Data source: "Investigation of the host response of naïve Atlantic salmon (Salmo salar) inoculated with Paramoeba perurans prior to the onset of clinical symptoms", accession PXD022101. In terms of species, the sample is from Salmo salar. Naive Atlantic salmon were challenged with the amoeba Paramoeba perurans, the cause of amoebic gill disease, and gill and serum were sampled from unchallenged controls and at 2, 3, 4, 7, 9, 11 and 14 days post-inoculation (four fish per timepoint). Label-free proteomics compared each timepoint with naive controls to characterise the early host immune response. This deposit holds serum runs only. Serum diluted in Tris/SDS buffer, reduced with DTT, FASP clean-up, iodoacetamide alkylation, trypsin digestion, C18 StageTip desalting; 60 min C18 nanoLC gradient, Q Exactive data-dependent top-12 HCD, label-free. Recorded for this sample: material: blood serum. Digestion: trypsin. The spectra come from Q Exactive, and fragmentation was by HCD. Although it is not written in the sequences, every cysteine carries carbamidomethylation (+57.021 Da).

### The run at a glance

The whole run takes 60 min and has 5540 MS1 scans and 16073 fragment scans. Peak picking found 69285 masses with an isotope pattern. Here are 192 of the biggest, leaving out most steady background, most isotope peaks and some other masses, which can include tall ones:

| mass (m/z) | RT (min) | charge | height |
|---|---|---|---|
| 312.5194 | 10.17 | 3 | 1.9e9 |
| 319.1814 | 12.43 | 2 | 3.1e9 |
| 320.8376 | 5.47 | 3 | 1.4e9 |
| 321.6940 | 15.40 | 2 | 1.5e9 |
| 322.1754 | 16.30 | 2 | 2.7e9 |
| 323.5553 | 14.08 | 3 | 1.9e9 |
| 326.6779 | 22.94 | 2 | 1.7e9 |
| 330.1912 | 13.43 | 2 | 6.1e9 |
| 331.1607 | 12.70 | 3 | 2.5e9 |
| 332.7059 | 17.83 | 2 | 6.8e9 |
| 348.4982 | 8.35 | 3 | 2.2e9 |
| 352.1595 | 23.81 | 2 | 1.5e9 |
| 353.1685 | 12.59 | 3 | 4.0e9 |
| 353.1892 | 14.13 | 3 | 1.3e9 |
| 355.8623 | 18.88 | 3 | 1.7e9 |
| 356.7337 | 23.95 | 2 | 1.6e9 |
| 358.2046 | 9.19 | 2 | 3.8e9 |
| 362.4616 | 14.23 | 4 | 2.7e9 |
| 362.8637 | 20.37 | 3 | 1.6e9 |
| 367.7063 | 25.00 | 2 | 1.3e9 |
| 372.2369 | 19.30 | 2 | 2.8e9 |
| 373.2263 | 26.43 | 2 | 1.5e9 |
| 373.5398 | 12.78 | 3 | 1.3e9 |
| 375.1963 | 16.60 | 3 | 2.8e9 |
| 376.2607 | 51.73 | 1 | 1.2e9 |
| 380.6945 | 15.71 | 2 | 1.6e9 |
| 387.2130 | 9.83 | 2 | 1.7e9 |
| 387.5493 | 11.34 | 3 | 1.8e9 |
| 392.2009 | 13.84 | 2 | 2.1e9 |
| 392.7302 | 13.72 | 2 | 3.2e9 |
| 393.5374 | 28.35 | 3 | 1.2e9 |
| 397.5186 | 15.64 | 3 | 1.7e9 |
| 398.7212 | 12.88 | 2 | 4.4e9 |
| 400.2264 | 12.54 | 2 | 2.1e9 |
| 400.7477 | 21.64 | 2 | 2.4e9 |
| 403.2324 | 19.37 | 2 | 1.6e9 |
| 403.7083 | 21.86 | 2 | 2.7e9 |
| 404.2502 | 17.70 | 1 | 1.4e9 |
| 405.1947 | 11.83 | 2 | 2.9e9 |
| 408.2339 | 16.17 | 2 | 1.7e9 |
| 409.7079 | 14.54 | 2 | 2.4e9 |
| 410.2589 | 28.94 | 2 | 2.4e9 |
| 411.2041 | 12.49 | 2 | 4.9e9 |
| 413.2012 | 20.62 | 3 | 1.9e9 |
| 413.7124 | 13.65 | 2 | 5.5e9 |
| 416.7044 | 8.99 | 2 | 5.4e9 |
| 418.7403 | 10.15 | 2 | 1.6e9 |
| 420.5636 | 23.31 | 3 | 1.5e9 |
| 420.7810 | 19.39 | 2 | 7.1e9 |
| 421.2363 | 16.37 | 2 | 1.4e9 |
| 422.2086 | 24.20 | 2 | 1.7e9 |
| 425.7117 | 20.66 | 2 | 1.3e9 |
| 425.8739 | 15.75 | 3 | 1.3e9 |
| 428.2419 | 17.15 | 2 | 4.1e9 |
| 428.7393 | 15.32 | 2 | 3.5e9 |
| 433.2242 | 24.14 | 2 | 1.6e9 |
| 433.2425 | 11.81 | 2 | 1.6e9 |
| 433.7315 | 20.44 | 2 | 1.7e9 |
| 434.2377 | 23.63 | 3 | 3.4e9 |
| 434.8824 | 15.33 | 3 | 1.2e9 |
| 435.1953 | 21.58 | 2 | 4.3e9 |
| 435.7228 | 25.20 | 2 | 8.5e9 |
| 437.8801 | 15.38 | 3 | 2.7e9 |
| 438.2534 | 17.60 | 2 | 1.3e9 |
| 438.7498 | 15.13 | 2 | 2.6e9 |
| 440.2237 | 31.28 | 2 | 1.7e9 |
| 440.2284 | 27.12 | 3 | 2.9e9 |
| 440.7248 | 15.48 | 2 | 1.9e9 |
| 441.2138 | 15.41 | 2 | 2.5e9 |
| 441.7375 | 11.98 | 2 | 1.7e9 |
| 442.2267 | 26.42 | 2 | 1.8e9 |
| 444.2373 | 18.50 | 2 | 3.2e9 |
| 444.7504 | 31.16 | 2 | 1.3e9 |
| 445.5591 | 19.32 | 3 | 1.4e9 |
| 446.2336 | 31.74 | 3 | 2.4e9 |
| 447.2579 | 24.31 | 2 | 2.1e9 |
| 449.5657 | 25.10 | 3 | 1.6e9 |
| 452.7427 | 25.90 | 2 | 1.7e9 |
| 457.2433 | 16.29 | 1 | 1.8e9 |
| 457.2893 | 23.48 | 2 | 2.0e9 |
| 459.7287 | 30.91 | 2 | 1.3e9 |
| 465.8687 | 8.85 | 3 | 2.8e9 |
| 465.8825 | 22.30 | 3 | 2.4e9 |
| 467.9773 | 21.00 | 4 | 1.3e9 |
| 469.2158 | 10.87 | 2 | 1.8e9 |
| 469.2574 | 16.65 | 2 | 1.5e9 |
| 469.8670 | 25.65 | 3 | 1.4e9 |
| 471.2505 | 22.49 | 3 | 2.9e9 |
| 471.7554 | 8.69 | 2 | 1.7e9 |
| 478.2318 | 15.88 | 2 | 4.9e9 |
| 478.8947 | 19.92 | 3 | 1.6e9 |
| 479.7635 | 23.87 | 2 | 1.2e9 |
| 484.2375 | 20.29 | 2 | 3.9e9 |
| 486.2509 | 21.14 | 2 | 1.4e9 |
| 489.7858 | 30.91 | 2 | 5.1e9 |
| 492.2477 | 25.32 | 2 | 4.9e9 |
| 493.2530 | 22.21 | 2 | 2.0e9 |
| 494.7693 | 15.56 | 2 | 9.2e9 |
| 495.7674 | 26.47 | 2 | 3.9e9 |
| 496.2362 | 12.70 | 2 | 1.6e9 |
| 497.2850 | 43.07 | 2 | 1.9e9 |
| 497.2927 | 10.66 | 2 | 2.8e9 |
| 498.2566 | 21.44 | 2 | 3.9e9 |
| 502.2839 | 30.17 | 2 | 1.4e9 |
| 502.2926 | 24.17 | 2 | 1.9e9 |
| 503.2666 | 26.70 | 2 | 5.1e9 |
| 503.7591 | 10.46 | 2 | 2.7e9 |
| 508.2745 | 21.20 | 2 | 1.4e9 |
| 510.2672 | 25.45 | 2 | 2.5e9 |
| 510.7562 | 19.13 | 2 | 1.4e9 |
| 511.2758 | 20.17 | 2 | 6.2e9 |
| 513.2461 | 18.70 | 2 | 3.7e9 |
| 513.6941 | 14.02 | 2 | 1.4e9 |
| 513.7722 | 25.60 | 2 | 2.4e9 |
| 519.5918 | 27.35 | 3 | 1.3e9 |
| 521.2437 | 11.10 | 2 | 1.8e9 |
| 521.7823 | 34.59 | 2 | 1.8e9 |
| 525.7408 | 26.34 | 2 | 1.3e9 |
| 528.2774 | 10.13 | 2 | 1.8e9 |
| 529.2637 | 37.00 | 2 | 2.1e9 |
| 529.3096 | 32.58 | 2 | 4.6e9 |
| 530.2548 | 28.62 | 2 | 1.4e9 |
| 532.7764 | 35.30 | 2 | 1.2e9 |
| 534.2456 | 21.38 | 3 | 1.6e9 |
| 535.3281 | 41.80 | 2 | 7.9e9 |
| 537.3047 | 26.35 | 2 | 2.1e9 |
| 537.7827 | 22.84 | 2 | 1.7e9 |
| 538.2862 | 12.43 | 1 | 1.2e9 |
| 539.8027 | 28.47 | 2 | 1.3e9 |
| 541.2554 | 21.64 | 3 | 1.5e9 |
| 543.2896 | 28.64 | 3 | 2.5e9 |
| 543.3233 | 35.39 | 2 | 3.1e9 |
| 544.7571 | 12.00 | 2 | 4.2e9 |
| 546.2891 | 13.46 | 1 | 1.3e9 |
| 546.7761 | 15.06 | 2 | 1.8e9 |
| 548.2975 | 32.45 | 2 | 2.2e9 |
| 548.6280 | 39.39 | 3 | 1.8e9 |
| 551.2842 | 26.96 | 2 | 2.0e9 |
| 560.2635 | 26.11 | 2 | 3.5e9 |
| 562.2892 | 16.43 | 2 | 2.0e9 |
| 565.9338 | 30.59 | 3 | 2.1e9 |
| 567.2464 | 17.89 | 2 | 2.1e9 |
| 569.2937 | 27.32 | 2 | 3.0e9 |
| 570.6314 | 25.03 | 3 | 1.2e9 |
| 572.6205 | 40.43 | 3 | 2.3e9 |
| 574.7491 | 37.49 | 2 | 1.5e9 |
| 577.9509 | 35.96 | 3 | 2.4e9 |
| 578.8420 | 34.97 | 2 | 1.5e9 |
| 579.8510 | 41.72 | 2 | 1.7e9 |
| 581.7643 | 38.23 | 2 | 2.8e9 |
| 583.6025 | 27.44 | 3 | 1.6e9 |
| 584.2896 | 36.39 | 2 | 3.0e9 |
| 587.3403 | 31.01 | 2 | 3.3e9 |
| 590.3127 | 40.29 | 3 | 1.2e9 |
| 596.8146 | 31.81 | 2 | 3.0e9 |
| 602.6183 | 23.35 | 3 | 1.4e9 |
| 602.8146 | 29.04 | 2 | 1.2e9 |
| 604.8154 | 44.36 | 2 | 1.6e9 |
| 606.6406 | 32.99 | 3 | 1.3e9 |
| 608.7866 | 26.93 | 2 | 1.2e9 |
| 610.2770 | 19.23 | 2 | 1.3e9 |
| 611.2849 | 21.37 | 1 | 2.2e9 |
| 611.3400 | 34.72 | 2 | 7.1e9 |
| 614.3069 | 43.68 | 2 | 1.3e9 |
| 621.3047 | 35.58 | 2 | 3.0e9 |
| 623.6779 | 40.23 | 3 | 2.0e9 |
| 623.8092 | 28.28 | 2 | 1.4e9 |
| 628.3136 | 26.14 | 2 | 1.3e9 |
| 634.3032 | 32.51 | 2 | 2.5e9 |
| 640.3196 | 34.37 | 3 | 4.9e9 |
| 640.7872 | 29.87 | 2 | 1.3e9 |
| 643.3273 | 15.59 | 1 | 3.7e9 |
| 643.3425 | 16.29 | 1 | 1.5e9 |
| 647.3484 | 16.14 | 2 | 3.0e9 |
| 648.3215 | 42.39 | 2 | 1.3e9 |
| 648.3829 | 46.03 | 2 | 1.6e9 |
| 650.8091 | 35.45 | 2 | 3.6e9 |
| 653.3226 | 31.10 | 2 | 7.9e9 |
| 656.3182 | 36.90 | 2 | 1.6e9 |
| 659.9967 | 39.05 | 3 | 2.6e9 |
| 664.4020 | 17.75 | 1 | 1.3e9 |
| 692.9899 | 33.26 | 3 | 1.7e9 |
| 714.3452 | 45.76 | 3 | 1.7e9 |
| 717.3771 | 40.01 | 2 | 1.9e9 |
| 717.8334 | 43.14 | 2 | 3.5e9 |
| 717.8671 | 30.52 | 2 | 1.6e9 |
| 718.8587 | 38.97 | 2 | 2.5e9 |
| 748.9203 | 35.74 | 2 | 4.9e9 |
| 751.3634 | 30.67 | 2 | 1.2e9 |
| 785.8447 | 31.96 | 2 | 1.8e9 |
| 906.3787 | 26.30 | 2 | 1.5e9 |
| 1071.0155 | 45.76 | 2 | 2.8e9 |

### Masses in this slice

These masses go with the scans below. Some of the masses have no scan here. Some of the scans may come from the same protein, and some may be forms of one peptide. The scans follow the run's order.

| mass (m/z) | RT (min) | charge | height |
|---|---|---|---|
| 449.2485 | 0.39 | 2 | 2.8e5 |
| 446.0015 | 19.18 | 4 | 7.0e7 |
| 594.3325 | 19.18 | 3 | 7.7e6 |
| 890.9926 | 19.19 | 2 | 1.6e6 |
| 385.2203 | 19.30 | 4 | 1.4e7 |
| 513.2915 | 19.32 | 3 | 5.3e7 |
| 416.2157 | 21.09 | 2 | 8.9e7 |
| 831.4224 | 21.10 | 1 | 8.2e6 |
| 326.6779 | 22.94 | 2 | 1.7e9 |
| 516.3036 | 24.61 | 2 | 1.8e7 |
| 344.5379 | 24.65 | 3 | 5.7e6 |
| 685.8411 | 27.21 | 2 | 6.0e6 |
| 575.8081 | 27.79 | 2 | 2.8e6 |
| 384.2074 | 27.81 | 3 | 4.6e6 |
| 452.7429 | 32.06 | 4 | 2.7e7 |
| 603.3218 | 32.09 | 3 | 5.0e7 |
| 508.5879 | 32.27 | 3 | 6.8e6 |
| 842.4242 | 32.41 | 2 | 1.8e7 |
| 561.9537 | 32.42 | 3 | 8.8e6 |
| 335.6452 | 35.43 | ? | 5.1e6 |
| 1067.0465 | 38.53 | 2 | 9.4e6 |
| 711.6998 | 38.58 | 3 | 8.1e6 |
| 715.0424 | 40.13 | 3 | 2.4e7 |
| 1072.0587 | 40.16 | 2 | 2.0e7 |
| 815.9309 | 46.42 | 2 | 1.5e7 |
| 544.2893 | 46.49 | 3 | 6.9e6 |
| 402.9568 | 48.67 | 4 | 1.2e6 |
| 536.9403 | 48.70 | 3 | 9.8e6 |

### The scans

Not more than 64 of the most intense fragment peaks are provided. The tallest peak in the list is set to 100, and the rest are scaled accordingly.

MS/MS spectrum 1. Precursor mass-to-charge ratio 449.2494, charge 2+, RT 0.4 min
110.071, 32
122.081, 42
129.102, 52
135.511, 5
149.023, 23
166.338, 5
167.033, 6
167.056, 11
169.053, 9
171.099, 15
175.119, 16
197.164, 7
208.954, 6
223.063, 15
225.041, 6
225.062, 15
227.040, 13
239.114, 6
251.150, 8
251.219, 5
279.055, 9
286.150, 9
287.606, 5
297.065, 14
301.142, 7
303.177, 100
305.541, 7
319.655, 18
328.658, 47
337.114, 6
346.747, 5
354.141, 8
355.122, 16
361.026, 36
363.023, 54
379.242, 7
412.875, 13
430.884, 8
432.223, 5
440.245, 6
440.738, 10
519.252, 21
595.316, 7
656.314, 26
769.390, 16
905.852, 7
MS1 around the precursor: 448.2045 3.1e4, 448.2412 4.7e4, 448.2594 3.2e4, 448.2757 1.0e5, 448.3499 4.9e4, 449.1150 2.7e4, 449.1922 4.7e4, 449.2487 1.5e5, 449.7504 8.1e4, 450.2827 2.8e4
Call: KLHTDQR, probability 99%
Ions assigned:
mz,ion
175.119,y1
303.177,y2
519.252,y4
656.314,y5
328.658,y5^2
769.390,y6
379.242,b3
595.316,b5
286.150,y2-17
319.655,y5-18^2
440.245,parent-18^2
440.738,parent-17^2
239.114,internal HT
251.150,internal LH
354.141,internal HTD
110.071,imm(H)

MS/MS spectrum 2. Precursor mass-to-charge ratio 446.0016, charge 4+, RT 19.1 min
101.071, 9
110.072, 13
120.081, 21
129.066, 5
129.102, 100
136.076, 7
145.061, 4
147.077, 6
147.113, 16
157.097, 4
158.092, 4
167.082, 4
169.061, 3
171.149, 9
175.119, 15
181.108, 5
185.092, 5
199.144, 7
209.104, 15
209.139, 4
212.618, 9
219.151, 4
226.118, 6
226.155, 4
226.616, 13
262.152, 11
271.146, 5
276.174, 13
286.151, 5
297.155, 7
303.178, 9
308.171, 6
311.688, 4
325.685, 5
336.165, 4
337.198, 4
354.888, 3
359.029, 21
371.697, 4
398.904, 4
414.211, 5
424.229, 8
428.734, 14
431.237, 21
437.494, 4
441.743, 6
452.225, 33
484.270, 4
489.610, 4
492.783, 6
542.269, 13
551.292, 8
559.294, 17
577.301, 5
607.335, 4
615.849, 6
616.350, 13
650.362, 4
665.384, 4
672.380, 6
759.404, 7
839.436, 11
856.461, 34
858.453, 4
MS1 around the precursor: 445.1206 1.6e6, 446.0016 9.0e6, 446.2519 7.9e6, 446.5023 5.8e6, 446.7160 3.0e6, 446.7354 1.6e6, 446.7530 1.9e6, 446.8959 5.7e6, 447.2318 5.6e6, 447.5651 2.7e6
Call: DKAHVVFKPSLQQQR, probability 99%
Ions assigned:
mz,ion
175.119,y1
303.178,y2
431.237,y3
559.294,y4
672.380,y5
759.404,y6
856.461,y7
428.734,y7^2
492.783,y8^2
615.849,y10^2
665.384,y11^2
489.610,y12^3
452.225,b4
226.616,b4^2
551.292,b5
650.362,b6
325.685,b6^2
158.092,y1-17
286.151,y2-17
414.211,y3-17
542.269,y4-17
371.697,y6-17^2
839.436,y7-17
484.270,y8-17^2
607.335,y10-17^2
226.118,b2-18
297.155,b3-18
424.229,a4
441.743,parent-17^4
157.097,internal PS-28
167.082,internal PS-18
171.149,internal VV-28
181.108,internal AH-28
185.092,internal PS
199.144,internal VV
209.104,internal AH
226.155,internal KP
308.171,internal AHV
337.198,internal KAH
101.071,imm(Q)
110.072,imm(H)
120.081,imm(F)

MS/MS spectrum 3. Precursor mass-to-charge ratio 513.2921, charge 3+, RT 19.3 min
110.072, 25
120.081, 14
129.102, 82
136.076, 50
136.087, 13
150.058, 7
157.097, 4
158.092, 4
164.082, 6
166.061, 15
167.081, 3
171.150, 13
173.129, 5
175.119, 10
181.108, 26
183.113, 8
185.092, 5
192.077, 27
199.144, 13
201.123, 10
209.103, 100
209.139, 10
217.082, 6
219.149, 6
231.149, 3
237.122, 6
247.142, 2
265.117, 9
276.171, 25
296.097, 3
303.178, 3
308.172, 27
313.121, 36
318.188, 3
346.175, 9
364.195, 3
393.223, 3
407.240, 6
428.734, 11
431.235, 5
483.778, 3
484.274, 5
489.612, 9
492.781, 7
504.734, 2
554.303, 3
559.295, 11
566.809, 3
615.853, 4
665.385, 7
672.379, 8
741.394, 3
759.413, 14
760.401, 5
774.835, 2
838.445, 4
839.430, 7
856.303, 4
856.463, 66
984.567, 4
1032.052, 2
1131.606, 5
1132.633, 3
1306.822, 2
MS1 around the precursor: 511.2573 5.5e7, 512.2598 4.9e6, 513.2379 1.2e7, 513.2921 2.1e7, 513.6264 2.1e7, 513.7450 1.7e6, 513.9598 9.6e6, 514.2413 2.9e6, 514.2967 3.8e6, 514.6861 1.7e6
Relative to scan 2, the neutral mass is about 243.12 Da lighter. Recurring here: that scan's y5, y6, y7, y7^2, y8^2, y10^2, y11^2 and y12^3. Moved by the same mass: scan 2's b4 to 209.103 (b2 here), b5 to 308.172 (b3 here), b6 to 407.240 (b4 here).
Call: AHVVFKPSLQQQR, probability 99%
Ions assigned:
mz,ion
175.119,y1
303.178,y2
431.235,y3
559.295,y4
672.379,y5
759.413,y6
856.463,y7
428.734,y7^2
984.567,y8
492.781,y8^2
615.853,y10^2
665.385,y11^2
489.612,y12^3
209.103,b2
308.172,b3
407.240,b4
554.303,b5
158.092,y1-17
741.394,y6-18
838.445,y7-18
839.430,y7-17
483.778,y8-18^2
484.274,y8-17^2
181.108,a2
157.097,internal PS-28
167.081,internal PS-18
171.150,internal VV-28
173.129,internal SL-28
183.113,internal SL-18
185.092,internal PS
199.144,internal VV
201.123,internal SL
219.149,internal VF-28
247.142,internal VF
276.171,internal FK
110.072,imm(H)
120.081,imm(F)

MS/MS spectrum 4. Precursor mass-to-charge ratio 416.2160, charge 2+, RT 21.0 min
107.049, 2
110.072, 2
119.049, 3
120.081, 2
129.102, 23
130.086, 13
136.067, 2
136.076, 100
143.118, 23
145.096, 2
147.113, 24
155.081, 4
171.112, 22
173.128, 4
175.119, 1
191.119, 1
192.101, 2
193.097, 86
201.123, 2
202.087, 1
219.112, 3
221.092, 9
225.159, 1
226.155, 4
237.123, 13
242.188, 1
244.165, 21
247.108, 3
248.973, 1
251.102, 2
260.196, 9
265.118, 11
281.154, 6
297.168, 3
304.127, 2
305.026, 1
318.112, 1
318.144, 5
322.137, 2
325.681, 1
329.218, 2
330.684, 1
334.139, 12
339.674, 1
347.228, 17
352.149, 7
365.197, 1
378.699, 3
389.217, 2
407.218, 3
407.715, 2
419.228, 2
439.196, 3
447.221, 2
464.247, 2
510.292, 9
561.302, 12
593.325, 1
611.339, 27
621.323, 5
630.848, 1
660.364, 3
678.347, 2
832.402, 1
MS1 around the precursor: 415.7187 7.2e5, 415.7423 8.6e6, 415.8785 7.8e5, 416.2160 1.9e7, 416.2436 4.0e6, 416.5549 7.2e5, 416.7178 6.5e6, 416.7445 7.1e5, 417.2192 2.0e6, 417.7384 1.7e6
Call: GYTYSLK, probability 99%
Ions assigned:
mz,ion
147.113,y1
260.196,y2
347.228,y3
510.292,y4
611.339,y5
221.092,b2
322.137,b3
129.102,y1-18
130.086,y1-17
242.188,y2-18
329.218,y3-18
593.325,y5-18
297.168,y5-18^2
378.699,y6-18^2
304.127,b3-18
193.097,a2
173.128,internal SL-28
201.123,internal SL
237.123,internal YT-28
247.108,internal YT-18
251.102,internal YS
265.118,internal YT
334.139,internal TYS-18
352.149,internal TYS
136.076,imm(Y)

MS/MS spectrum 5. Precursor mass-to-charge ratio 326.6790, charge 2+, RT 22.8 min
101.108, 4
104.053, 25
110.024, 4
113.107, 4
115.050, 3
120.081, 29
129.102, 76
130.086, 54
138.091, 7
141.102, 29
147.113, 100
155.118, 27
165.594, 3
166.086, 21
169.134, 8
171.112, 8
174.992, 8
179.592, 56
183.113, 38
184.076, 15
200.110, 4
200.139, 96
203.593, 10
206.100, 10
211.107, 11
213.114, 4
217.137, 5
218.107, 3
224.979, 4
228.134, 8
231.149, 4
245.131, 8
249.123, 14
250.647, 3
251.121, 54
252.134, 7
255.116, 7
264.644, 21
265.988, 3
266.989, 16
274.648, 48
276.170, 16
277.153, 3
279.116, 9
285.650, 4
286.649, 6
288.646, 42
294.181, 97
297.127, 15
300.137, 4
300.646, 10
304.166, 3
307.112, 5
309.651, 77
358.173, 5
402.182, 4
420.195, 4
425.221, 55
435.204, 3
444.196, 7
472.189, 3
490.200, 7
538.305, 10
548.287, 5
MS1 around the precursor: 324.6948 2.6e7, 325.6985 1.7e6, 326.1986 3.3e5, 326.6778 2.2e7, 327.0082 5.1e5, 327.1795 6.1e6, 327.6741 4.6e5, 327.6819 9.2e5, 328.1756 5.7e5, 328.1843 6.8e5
Call: unassigned

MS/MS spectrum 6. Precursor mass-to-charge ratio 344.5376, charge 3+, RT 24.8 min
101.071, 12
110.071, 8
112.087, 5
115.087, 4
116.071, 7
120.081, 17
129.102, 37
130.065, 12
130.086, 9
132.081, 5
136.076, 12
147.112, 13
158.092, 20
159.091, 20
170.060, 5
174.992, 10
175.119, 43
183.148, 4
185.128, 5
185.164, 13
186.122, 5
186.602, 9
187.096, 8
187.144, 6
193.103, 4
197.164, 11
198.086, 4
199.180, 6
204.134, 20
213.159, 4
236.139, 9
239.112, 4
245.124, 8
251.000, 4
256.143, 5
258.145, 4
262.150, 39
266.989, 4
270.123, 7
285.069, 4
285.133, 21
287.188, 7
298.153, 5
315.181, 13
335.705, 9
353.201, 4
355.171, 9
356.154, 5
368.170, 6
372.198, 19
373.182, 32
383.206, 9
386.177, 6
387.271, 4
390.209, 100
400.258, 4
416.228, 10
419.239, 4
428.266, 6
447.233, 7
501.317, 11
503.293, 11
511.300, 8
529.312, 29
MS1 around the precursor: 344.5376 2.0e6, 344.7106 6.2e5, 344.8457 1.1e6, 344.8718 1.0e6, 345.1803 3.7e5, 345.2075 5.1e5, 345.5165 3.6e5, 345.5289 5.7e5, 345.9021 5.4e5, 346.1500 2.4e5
Call: KWTLIQSR, probability 99%
Ions assigned:
mz,ion
175.119,y1
262.150,y2
390.209,y3
503.293,y4
315.181,b2
158.092,b2^2
416.228,b3
529.312,b4
245.124,y2-17
372.198,y3-18
373.182,y3-17
186.602,y3-18^2
187.096,y3-17^2
298.153,b2-17
511.300,b4-18
287.188,a2
501.317,a4
101.071,imm(Q)
112.087,imm(R-17)
159.091,imm(W)

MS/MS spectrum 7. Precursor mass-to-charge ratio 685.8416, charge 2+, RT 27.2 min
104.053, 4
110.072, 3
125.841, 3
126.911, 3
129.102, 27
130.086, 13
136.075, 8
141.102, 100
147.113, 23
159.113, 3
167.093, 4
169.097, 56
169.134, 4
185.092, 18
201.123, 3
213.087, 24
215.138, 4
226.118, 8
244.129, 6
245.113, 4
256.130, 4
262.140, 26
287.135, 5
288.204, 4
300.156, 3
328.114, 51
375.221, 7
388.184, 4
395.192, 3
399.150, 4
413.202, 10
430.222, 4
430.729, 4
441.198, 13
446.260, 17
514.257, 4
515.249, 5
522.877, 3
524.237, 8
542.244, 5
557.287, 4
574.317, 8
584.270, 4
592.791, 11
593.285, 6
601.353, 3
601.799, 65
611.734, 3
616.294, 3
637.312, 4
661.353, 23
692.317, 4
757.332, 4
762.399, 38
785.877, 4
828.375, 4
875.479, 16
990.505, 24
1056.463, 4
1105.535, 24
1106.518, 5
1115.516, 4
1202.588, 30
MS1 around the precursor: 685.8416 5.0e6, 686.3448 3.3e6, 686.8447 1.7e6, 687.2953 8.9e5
Call: PAPDDLTSQALDK, probability 99%
Ions assigned:
mz,ion
147.113,y1
262.140,y2
375.221,y3
446.260,y4
574.317,y5
661.353,y6
762.399,y7
875.479,y8
990.505,y9
1105.535,y10
1202.588,y11
601.799,y11^2
637.312,y12^2
169.097,b2
129.102,y1-18
130.086,y1-17
244.129,y2-18
245.113,y2-17
557.287,y5-17
592.791,y11-18^2
593.285,y11-17^2
692.317,b7-18
141.102,a2
185.092,internal PD-28
213.087,internal PD
215.138,internal LT
287.135,internal SQA
300.156,internal ALD
328.114,internal PDD
388.184,internal TSQA
399.150,internal APDD
441.198,internal PDDL
542.244,internal PDDLT

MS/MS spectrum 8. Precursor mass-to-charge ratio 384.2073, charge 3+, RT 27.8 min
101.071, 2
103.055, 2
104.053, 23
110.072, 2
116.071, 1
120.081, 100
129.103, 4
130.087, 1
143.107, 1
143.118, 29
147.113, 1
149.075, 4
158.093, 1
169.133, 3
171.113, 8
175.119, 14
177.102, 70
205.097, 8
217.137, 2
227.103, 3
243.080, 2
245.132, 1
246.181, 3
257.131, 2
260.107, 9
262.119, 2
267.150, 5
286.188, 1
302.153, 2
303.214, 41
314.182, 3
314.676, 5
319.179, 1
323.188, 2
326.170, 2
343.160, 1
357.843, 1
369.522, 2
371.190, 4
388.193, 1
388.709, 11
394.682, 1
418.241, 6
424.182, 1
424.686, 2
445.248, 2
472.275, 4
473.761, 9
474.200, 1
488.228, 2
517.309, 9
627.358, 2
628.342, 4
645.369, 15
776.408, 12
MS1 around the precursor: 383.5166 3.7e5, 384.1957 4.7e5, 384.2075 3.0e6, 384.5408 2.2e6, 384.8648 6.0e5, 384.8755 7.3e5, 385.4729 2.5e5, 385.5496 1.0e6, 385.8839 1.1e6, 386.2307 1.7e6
Call: GFGLMQVDKR, probability 99%
Ions assigned:
mz,ion
175.119,y1
303.214,y2
418.241,y3
517.309,y4
645.369,y5
323.188,y5^2
776.408,y6
388.709,y6^2
445.248,y7^2
473.761,y8^2
205.097,b2
262.119,b3
158.093,y1-17
286.188,y2-17
627.358,y5-18
628.342,y5-17
314.182,y5-18^2
314.676,y5-17^2
488.228,b5-18
177.102,a2
143.118,internal GL-28
171.113,internal GL
217.137,internal LM-28
245.132,internal LM
260.107,internal MQ
302.153,internal GLM
343.160,internal QVD
474.200,internal MQVD
101.071,imm(Q)
104.053,imm(M)
120.081,imm(F)

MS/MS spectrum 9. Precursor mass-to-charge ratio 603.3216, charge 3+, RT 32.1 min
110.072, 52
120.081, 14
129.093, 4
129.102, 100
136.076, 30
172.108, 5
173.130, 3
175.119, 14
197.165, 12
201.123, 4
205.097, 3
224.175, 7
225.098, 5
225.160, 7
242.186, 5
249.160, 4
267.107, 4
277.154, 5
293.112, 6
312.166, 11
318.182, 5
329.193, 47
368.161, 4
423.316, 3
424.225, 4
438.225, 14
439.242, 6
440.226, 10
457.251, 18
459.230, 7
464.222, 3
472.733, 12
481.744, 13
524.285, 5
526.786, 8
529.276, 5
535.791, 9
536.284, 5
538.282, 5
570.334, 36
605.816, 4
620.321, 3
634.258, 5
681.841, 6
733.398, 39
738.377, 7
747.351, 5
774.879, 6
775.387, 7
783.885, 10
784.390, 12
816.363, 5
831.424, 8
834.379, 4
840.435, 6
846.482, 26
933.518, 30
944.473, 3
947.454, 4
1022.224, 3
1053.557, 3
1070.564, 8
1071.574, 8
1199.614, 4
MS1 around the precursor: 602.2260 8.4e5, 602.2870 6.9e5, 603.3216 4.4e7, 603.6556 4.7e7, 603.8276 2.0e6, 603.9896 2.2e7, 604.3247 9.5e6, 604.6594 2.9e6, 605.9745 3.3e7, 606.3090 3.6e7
Call: KLGFYEHSLYLQPGR, probability 99%
Ions assigned:
mz,ion
175.119,y1
329.193,y3
457.251,y4
570.334,y5
733.398,y6
846.482,y7
933.518,y8
1070.564,y9
535.791,y9^2
1199.614,y10
681.841,y11^2
783.885,y13^2
840.435,y14^2
242.186,b2
738.377,b6
438.225,b7^2
481.744,b8^2
538.282,b9^2
312.166,y3-17
439.242,y4-18
440.226,y4-17
277.154,y5-17^2
1053.557,y9-17
526.786,y9-18^2
774.879,y13-18^2
831.424,y14-18^2
224.175,b2-18
225.160,b2-17
944.473,b8-18
472.733,b8-18^2
529.276,b9-18^2
173.130,internal SL-28
201.123,internal SL
205.097,internal GF
225.098,internal HS
267.107,internal EH
293.112,internal YE
318.182,internal LGF
368.161,internal GFY
110.072,imm(H)
120.081,imm(F)
136.076,imm(Y)
775.387,y13-18^2 13C
784.390,y13^2 13C
1071.574,y9 13C

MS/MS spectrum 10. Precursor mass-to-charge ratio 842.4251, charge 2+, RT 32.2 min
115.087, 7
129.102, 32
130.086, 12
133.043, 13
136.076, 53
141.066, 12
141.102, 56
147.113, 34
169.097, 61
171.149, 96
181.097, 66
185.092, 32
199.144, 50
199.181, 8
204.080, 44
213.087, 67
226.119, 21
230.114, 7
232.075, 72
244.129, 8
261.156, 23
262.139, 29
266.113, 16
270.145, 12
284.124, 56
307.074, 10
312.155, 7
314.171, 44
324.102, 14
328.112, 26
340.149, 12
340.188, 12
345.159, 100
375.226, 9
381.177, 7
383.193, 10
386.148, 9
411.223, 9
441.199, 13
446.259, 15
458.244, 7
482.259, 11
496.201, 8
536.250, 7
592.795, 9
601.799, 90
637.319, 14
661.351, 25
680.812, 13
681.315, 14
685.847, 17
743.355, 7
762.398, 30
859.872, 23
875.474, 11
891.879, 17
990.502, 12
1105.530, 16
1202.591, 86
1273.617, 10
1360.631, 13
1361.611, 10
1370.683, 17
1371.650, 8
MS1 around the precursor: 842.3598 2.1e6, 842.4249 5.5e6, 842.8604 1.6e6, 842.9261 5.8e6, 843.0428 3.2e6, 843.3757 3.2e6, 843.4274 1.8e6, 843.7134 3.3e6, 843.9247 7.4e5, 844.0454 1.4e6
Against scan 7, this peptide measures about 313.17 Da heavier. Shared peaks include that scan's y6, y7, y8, y9, y10, y11, y11^2 and y12^2. Shifted by that mass: scan 7's b2 to 482.259 (b5 here).
Call: VVDPAPDDLTSQALDK, probability 99%
Ions assigned:
mz,ion
147.113,y1
262.139,y2
375.226,y3
446.259,y4
661.351,y6
762.398,y7
875.474,y8
990.502,y9
1105.530,y10
1202.591,y11
601.799,y11^2
1273.617,y12
637.319,y12^2
1370.683,y13
685.847,y13^2
743.355,y14^2
199.144,b2
314.171,b3
411.223,b4
482.259,b5
129.102,y1-18
130.086,y1-17
244.129,y2-18
592.795,y11-18^2
171.149,a2
284.124,internal DPA
312.155,internal VDP
328.112,internal PDD
381.177,internal DPAP
383.193,internal VDPA
441.199,internal PDDL
496.201,internal PAPDD

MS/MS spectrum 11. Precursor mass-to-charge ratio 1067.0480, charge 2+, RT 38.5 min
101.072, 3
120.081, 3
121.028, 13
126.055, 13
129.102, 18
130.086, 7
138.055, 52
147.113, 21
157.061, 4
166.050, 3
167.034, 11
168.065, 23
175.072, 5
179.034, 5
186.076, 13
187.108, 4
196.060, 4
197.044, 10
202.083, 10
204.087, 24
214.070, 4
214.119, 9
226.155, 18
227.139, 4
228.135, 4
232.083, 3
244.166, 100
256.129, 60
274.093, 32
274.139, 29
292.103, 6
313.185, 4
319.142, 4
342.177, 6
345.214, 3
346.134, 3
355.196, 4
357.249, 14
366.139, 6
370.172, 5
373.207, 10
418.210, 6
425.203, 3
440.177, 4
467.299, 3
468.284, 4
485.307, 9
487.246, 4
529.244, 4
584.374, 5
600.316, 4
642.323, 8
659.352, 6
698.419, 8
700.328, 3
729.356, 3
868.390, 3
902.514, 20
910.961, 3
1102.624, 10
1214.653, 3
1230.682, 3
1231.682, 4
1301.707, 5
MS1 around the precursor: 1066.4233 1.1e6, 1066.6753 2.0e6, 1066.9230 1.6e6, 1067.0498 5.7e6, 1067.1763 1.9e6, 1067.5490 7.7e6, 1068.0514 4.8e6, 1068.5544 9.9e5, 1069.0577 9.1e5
Call: SSVVNSGSNAQSIGFNVQIPK, probability 99%
Ions assigned:
mz,ion
147.113,y1
244.166,y2
357.249,y3
485.307,y4
584.374,y5
698.419,y6
902.514,y8
1102.624,y10
1230.682,y11
175.072,b2
274.139,b3
373.207,b4
487.246,b5
129.102,y1-18
130.086,y1-17
226.155,y2-18
227.139,y2-17
467.299,y4-18
468.284,y4-17
157.061,b2-18
256.129,b3-18
355.196,b4-18
700.328,b8-18
345.214,a4
187.108,internal SV
202.083,internal NS
214.119,internal VN
228.135,internal VQ
313.185,internal VVN
319.142,internal GFN
342.177,internal NVQ
346.134,internal NSGS
418.210,internal GFNV
101.072,imm(Q)
120.081,imm(F)

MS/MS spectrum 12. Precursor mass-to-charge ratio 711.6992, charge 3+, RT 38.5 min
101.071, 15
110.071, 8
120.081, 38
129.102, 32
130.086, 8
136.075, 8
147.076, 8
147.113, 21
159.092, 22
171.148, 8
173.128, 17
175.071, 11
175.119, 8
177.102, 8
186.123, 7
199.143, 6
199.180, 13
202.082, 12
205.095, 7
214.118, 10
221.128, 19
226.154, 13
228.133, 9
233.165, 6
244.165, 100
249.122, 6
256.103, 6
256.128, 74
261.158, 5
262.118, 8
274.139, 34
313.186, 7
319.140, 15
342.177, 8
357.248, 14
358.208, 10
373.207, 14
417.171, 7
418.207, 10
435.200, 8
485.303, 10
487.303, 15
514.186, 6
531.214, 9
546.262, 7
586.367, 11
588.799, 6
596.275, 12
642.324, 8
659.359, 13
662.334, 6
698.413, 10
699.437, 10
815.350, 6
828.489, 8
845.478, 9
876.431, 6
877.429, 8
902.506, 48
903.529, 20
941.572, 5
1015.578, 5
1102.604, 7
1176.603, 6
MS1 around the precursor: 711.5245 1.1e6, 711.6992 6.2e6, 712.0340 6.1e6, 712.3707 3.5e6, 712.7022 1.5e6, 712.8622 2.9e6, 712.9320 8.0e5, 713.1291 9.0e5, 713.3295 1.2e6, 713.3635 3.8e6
Same neutral mass as scan 11, in a different charge state and at about the same time. Shared peaks include scan 11's b4, y1, y2, y3, y4, y6, y8 and y10.
Call: SSVVNSGSNAQSIGFNVQIPK, probability 99%
Ions assigned:
mz,ion
147.113,y1
244.165,y2
357.248,y3
485.303,y4
698.413,y6
845.478,y7
902.506,y8
1015.578,y9
1102.604,y10
175.071,b2
274.139,b3
373.207,b4
129.102,y1-18
130.086,y1-17
226.154,y2-18
256.128,b3-18
815.350,b9-17
147.076,a2
171.148,internal VV-28
177.102,internal GF-28
186.123,internal VN-28
199.143,internal VV
202.082,internal NS
205.095,internal GF
214.118,internal VN
228.133,internal VQ
262.118,internal FN
313.186,internal VVN
319.140,internal GFN
342.177,internal NVQ
418.207,internal GFNV
101.071,imm(Q)
120.081,imm(F)

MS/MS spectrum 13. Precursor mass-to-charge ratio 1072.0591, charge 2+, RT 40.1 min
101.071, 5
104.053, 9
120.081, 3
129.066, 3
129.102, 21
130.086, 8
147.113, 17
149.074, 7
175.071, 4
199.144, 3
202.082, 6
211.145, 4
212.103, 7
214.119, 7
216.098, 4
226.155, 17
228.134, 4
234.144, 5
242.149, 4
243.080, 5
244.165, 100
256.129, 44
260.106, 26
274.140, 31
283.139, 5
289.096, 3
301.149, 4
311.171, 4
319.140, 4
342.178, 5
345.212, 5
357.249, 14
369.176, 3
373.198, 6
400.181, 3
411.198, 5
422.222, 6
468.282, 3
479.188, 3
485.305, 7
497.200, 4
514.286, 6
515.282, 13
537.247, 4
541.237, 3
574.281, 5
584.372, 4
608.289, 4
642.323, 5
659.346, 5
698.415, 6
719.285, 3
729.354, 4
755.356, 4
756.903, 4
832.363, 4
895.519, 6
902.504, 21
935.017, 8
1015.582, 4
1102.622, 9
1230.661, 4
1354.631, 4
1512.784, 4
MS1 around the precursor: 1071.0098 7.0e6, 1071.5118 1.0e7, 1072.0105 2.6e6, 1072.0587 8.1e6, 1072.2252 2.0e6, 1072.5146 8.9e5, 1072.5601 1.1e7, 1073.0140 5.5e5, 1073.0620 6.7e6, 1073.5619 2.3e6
Call: SSVVNSGPNAQSIGFNVQIPK, probability 99%
Ions assigned:
mz,ion
147.113,y1
244.165,y2
357.249,y3
485.305,y4
584.372,y5
698.415,y6
902.504,y8
1015.582,y9
1102.622,y10
1230.661,y11
1512.784,y14
756.903,y14^2
175.071,b2
274.140,b3
574.281,b6
129.102,y1-18
130.086,y1-17
226.155,y2-18
468.282,y4-17
256.129,b3-18
199.144,internal VV
202.082,internal NS
211.145,internal IP
212.103,internal PN
214.119,internal VN
216.098,internal QS
228.134,internal VQ
242.149,internal QI
283.139,internal PNA
301.149,internal VNS
319.140,internal GFN
342.178,internal NVQ
411.198,internal PNAQ
101.071,imm(Q)
120.081,imm(F)
Apparently also in the isolation window: MQLSQSLDNLQQFADSTSK (2+), giving y2 234.144, b2 260.106, y4 422.222, y5 537.247, y6 608.289, y7 755.356

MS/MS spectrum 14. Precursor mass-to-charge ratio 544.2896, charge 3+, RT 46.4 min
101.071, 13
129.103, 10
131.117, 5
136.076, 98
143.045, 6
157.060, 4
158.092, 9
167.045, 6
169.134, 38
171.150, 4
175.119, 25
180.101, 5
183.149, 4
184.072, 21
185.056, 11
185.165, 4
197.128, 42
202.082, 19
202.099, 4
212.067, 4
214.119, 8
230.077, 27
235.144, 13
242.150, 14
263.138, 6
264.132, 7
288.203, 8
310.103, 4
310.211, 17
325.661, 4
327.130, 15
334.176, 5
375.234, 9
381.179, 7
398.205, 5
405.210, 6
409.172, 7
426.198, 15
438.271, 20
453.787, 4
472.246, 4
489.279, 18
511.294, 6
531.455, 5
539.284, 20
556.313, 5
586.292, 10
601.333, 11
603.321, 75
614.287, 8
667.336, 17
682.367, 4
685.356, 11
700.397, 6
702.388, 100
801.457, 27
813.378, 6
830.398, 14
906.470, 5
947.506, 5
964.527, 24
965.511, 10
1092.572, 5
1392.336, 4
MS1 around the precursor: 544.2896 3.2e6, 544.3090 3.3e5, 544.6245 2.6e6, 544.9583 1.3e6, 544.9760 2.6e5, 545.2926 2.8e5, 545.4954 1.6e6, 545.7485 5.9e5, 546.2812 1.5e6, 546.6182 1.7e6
Call: NDPVLQYVVNNSLR, probability 99%
Ions assigned:
mz,ion
175.119,y1
288.203,y2
375.234,y3
489.279,y4
603.321,y5
702.388,y6
801.457,y7
964.527,y8
1092.572,y9
230.077,b2
327.130,b3
426.198,b4
539.284,b5
667.336,b6
830.398,b7
158.092,y1-17
472.246,y4-17
586.292,y5-17
685.356,y6-17
212.067,b2-18
310.103,b3-17
409.172,b4-17
813.378,b7-17
202.082,a2
398.205,a4
169.134,internal PV-28
197.128,internal PV
214.119,internal VN
235.144,internal YV-28
242.150,internal LQ
263.138,internal YV
310.211,internal PVL
405.210,internal LQY
438.271,internal PVLQ
601.333,internal PVLQY
101.071,imm(Q)
136.076,imm(Y)

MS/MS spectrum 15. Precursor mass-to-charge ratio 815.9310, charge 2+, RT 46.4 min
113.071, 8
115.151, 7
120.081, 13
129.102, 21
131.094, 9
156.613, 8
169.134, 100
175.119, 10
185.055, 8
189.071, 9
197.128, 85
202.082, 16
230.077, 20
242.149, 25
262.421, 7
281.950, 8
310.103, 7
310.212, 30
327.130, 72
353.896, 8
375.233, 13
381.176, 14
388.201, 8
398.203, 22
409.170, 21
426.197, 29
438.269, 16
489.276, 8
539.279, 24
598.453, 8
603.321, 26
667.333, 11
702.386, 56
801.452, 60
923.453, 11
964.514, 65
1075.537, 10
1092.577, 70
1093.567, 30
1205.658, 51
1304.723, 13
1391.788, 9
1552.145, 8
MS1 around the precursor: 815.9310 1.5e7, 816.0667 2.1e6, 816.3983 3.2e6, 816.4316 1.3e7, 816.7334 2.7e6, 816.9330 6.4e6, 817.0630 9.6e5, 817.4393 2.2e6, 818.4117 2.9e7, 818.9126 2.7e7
Same neutral mass as scan 14, in a different charge state and at about the same time. Shared peaks include scan 14's y1, y3, y4, y5, y6, y7, y8 and y9.
Call: NDPVLQYVVNNSLR, probability 99%
Ions assigned:
mz,ion
175.119,y1
375.233,y3
489.276,y4
603.321,y5
702.386,y6
801.452,y7
964.514,y8
1092.577,y9
1205.658,y10
1304.723,y11
230.077,b2
327.130,b3
426.197,b4
539.279,b5
667.333,b6
1075.537,y9-17
310.103,b3-17
409.170,b4-17
202.082,a2
398.203,a4
169.134,internal PV-28
197.128,internal PV
242.149,internal LQ
310.212,internal PVL
438.269,internal PVLQ

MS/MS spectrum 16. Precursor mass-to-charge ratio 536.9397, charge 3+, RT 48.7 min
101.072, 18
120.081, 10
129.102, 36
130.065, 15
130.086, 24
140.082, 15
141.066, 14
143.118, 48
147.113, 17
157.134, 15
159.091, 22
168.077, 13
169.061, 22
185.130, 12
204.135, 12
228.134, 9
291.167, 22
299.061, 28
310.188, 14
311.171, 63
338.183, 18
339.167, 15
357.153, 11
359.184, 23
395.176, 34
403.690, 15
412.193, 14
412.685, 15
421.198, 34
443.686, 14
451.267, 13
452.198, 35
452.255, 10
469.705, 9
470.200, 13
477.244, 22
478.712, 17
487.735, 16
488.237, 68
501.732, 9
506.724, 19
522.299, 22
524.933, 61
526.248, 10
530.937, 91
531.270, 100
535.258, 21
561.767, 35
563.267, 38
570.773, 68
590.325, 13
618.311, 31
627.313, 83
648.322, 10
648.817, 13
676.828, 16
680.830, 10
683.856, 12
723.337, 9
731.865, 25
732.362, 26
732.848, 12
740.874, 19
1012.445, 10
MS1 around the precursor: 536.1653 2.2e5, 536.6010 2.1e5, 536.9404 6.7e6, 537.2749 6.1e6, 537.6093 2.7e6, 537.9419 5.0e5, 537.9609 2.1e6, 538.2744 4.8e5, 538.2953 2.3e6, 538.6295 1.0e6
Call: QGGIIAIDNVLWSGK with a calcium ion in place of two protons (+37.947 Da) (unlocalised), probability 90%
Ions assigned:
mz,ion
147.113,y1
204.135,y2
291.167,y3
477.244,y4
590.325,y5
478.712,y8^2
535.258,y9^2
570.773,y10^2
627.313,y11^2
683.856,y12^2
740.874,y14^2
129.102,y1-18
130.086,y1-17
469.705,y8-18^2
470.200,y8-17^2
526.248,y9-18^2
561.767,y10-18^2
618.311,y11-18^2
731.865,y14-18^2
732.362,y14-17^2
168.077,b2-18
169.061,b2-17
338.183,b4-18
339.167,b4-17
451.267,b5-18
452.255,b5-17
522.299,b6-18
101.072,a1
530.937,parent-18^3
531.270,parent-17^3
157.134,internal IA-28
185.130,internal IA
228.134,internal GGI
159.091,imm(W)

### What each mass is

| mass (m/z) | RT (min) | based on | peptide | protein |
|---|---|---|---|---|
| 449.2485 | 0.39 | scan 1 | KLHTDQR | Catechol O-methyltransferase domain-containing protein 1-like (A0A1S3N5N5) |
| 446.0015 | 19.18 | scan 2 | DKAHVVFKPSLQQQR | a variant or close relative of Inter-alpha-trypsin inhibitor heavy chain H2 (A0A1S3N022) |
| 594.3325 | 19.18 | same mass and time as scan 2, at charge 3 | DKAHVVFKPSLQQQR | a variant or close relative of Inter-alpha-trypsin inhibitor heavy chain H2 (A0A1S3N022) |
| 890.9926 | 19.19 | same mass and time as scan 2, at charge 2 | DKAHVVFKPSLQQQR | a variant or close relative of Inter-alpha-trypsin inhibitor heavy chain H2 (A0A1S3N022) |
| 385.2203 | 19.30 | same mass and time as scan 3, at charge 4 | AHVVFKPSLQQQR | a variant or close relative of Inter-alpha-trypsin inhibitor heavy chain H2 (A0A1S3N022) |
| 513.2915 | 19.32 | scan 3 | AHVVFKPSLQQQR | a variant or close relative of Inter-alpha-trypsin inhibitor heavy chain H2 (A0A1S3N022) |
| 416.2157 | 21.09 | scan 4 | GYTYSLK | Microfibril-associated glycoprotein 4-like isoform X1 (A0A1S3QCJ5) |
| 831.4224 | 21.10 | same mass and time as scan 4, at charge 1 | GYTYSLK | Microfibril-associated glycoprotein 4-like isoform X1 (A0A1S3QCJ5) |
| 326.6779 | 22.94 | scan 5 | no label | - |
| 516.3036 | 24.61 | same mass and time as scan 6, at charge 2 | KWTLIQSR | Microfibril-associated glycoprotein 4-like isoform X1 (A0A1S3QCJ5) |
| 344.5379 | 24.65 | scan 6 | KWTLIQSR | Microfibril-associated glycoprotein 4-like isoform X1 (A0A1S3QCJ5) |
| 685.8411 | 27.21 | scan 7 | PAPDDLTSQALDK | Catechol O-methyltransferase domain-containing protein 1-like (A0A1S3N5N5) |
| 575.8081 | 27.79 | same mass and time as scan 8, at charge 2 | GFGLMQVDKR | lysG |
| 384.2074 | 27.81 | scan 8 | GFGLMQVDKR | lysG |
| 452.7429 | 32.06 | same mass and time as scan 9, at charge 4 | KLGFYEHSLYLQPGR | a variant or close relative of Inter-alpha-trypsin inhibitor heavy chain H2 (A0A1S3N022) |
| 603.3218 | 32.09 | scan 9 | KLGFYEHSLYLQPGR | a variant or close relative of Inter-alpha-trypsin inhibitor heavy chain H2 (A0A1S3N022) |
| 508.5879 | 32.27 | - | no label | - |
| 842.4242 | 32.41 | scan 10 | VVDPAPDDLTSQALDK | Catechol O-methyltransferase domain-containing protein 1-like (A0A1S3N5N5) |
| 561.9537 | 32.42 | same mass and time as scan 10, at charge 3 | VVDPAPDDLTSQALDK | Catechol O-methyltransferase domain-containing protein 1-like (A0A1S3N5N5) |
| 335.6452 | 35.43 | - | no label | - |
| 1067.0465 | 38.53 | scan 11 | SSVVNSGSNAQSIGFNVQIPK | a variant or close relative of Inter-alpha-trypsin inhibitor heavy chain H2 (A0A1S3N022) |
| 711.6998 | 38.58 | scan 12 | SSVVNSGSNAQSIGFNVQIPK | a variant or close relative of Inter-alpha-trypsin inhibitor heavy chain H2 (A0A1S3N022) |
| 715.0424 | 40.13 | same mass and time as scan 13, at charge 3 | SSVVNSGPNAQSIGFNVQIPK | Inter-alpha-trypsin inhibitor heavy chain H2 (A0A1S3N022) |
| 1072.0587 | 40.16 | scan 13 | SSVVNSGPNAQSIGFNVQIPK | Inter-alpha-trypsin inhibitor heavy chain H2 (A0A1S3N022) |
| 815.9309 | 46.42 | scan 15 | NDPVLQYVVNNSLR | Catechol O-methyltransferase domain-containing protein 1-like (A0A1S3N5N5) |
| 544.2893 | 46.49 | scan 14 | NDPVLQYVVNNSLR | Catechol O-methyltransferase domain-containing protein 1-like (A0A1S3N5N5) |
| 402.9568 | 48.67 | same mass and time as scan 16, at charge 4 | QGGIIAIDNVLWSGK with a calcium ion in place of two protons (+37.947 Da) (unlocalised) | Catechol O-methyltransferase domain-containing protein 1-like (A0A1S3N5N5) |
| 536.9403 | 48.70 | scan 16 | QGGIIAIDNVLWSGK with a calcium ion in place of two protons (+37.947 Da) (unlocalised) | Catechol O-methyltransferase domain-containing protein 1-like (A0A1S3N5N5) |

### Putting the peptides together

- Scans 1, 7, 10, 14, 15 and 16: 5 peptides of Catechol O-methyltransferase domain-containing protein 1-like (LOC106577229, A0A1S3N5N5). These scans cover residues 36-49, 189-219 and 223-229 of its 247 residues.
- Scans 2, 3, 9, 11, 12 and 13: 5 peptides of Inter-alpha-trypsin inhibitor heavy chain H2 (LOC106576198, A0A1S3N022) or of its close relatives.
- Scans 4 and 6: 2 peptides of Microfibril-associated glycoprotein 4-like isoform X1 (LOC106591053, A0A1S3QCJ5). These scans cover residues 63-70 and 219-225 of its 236 residues.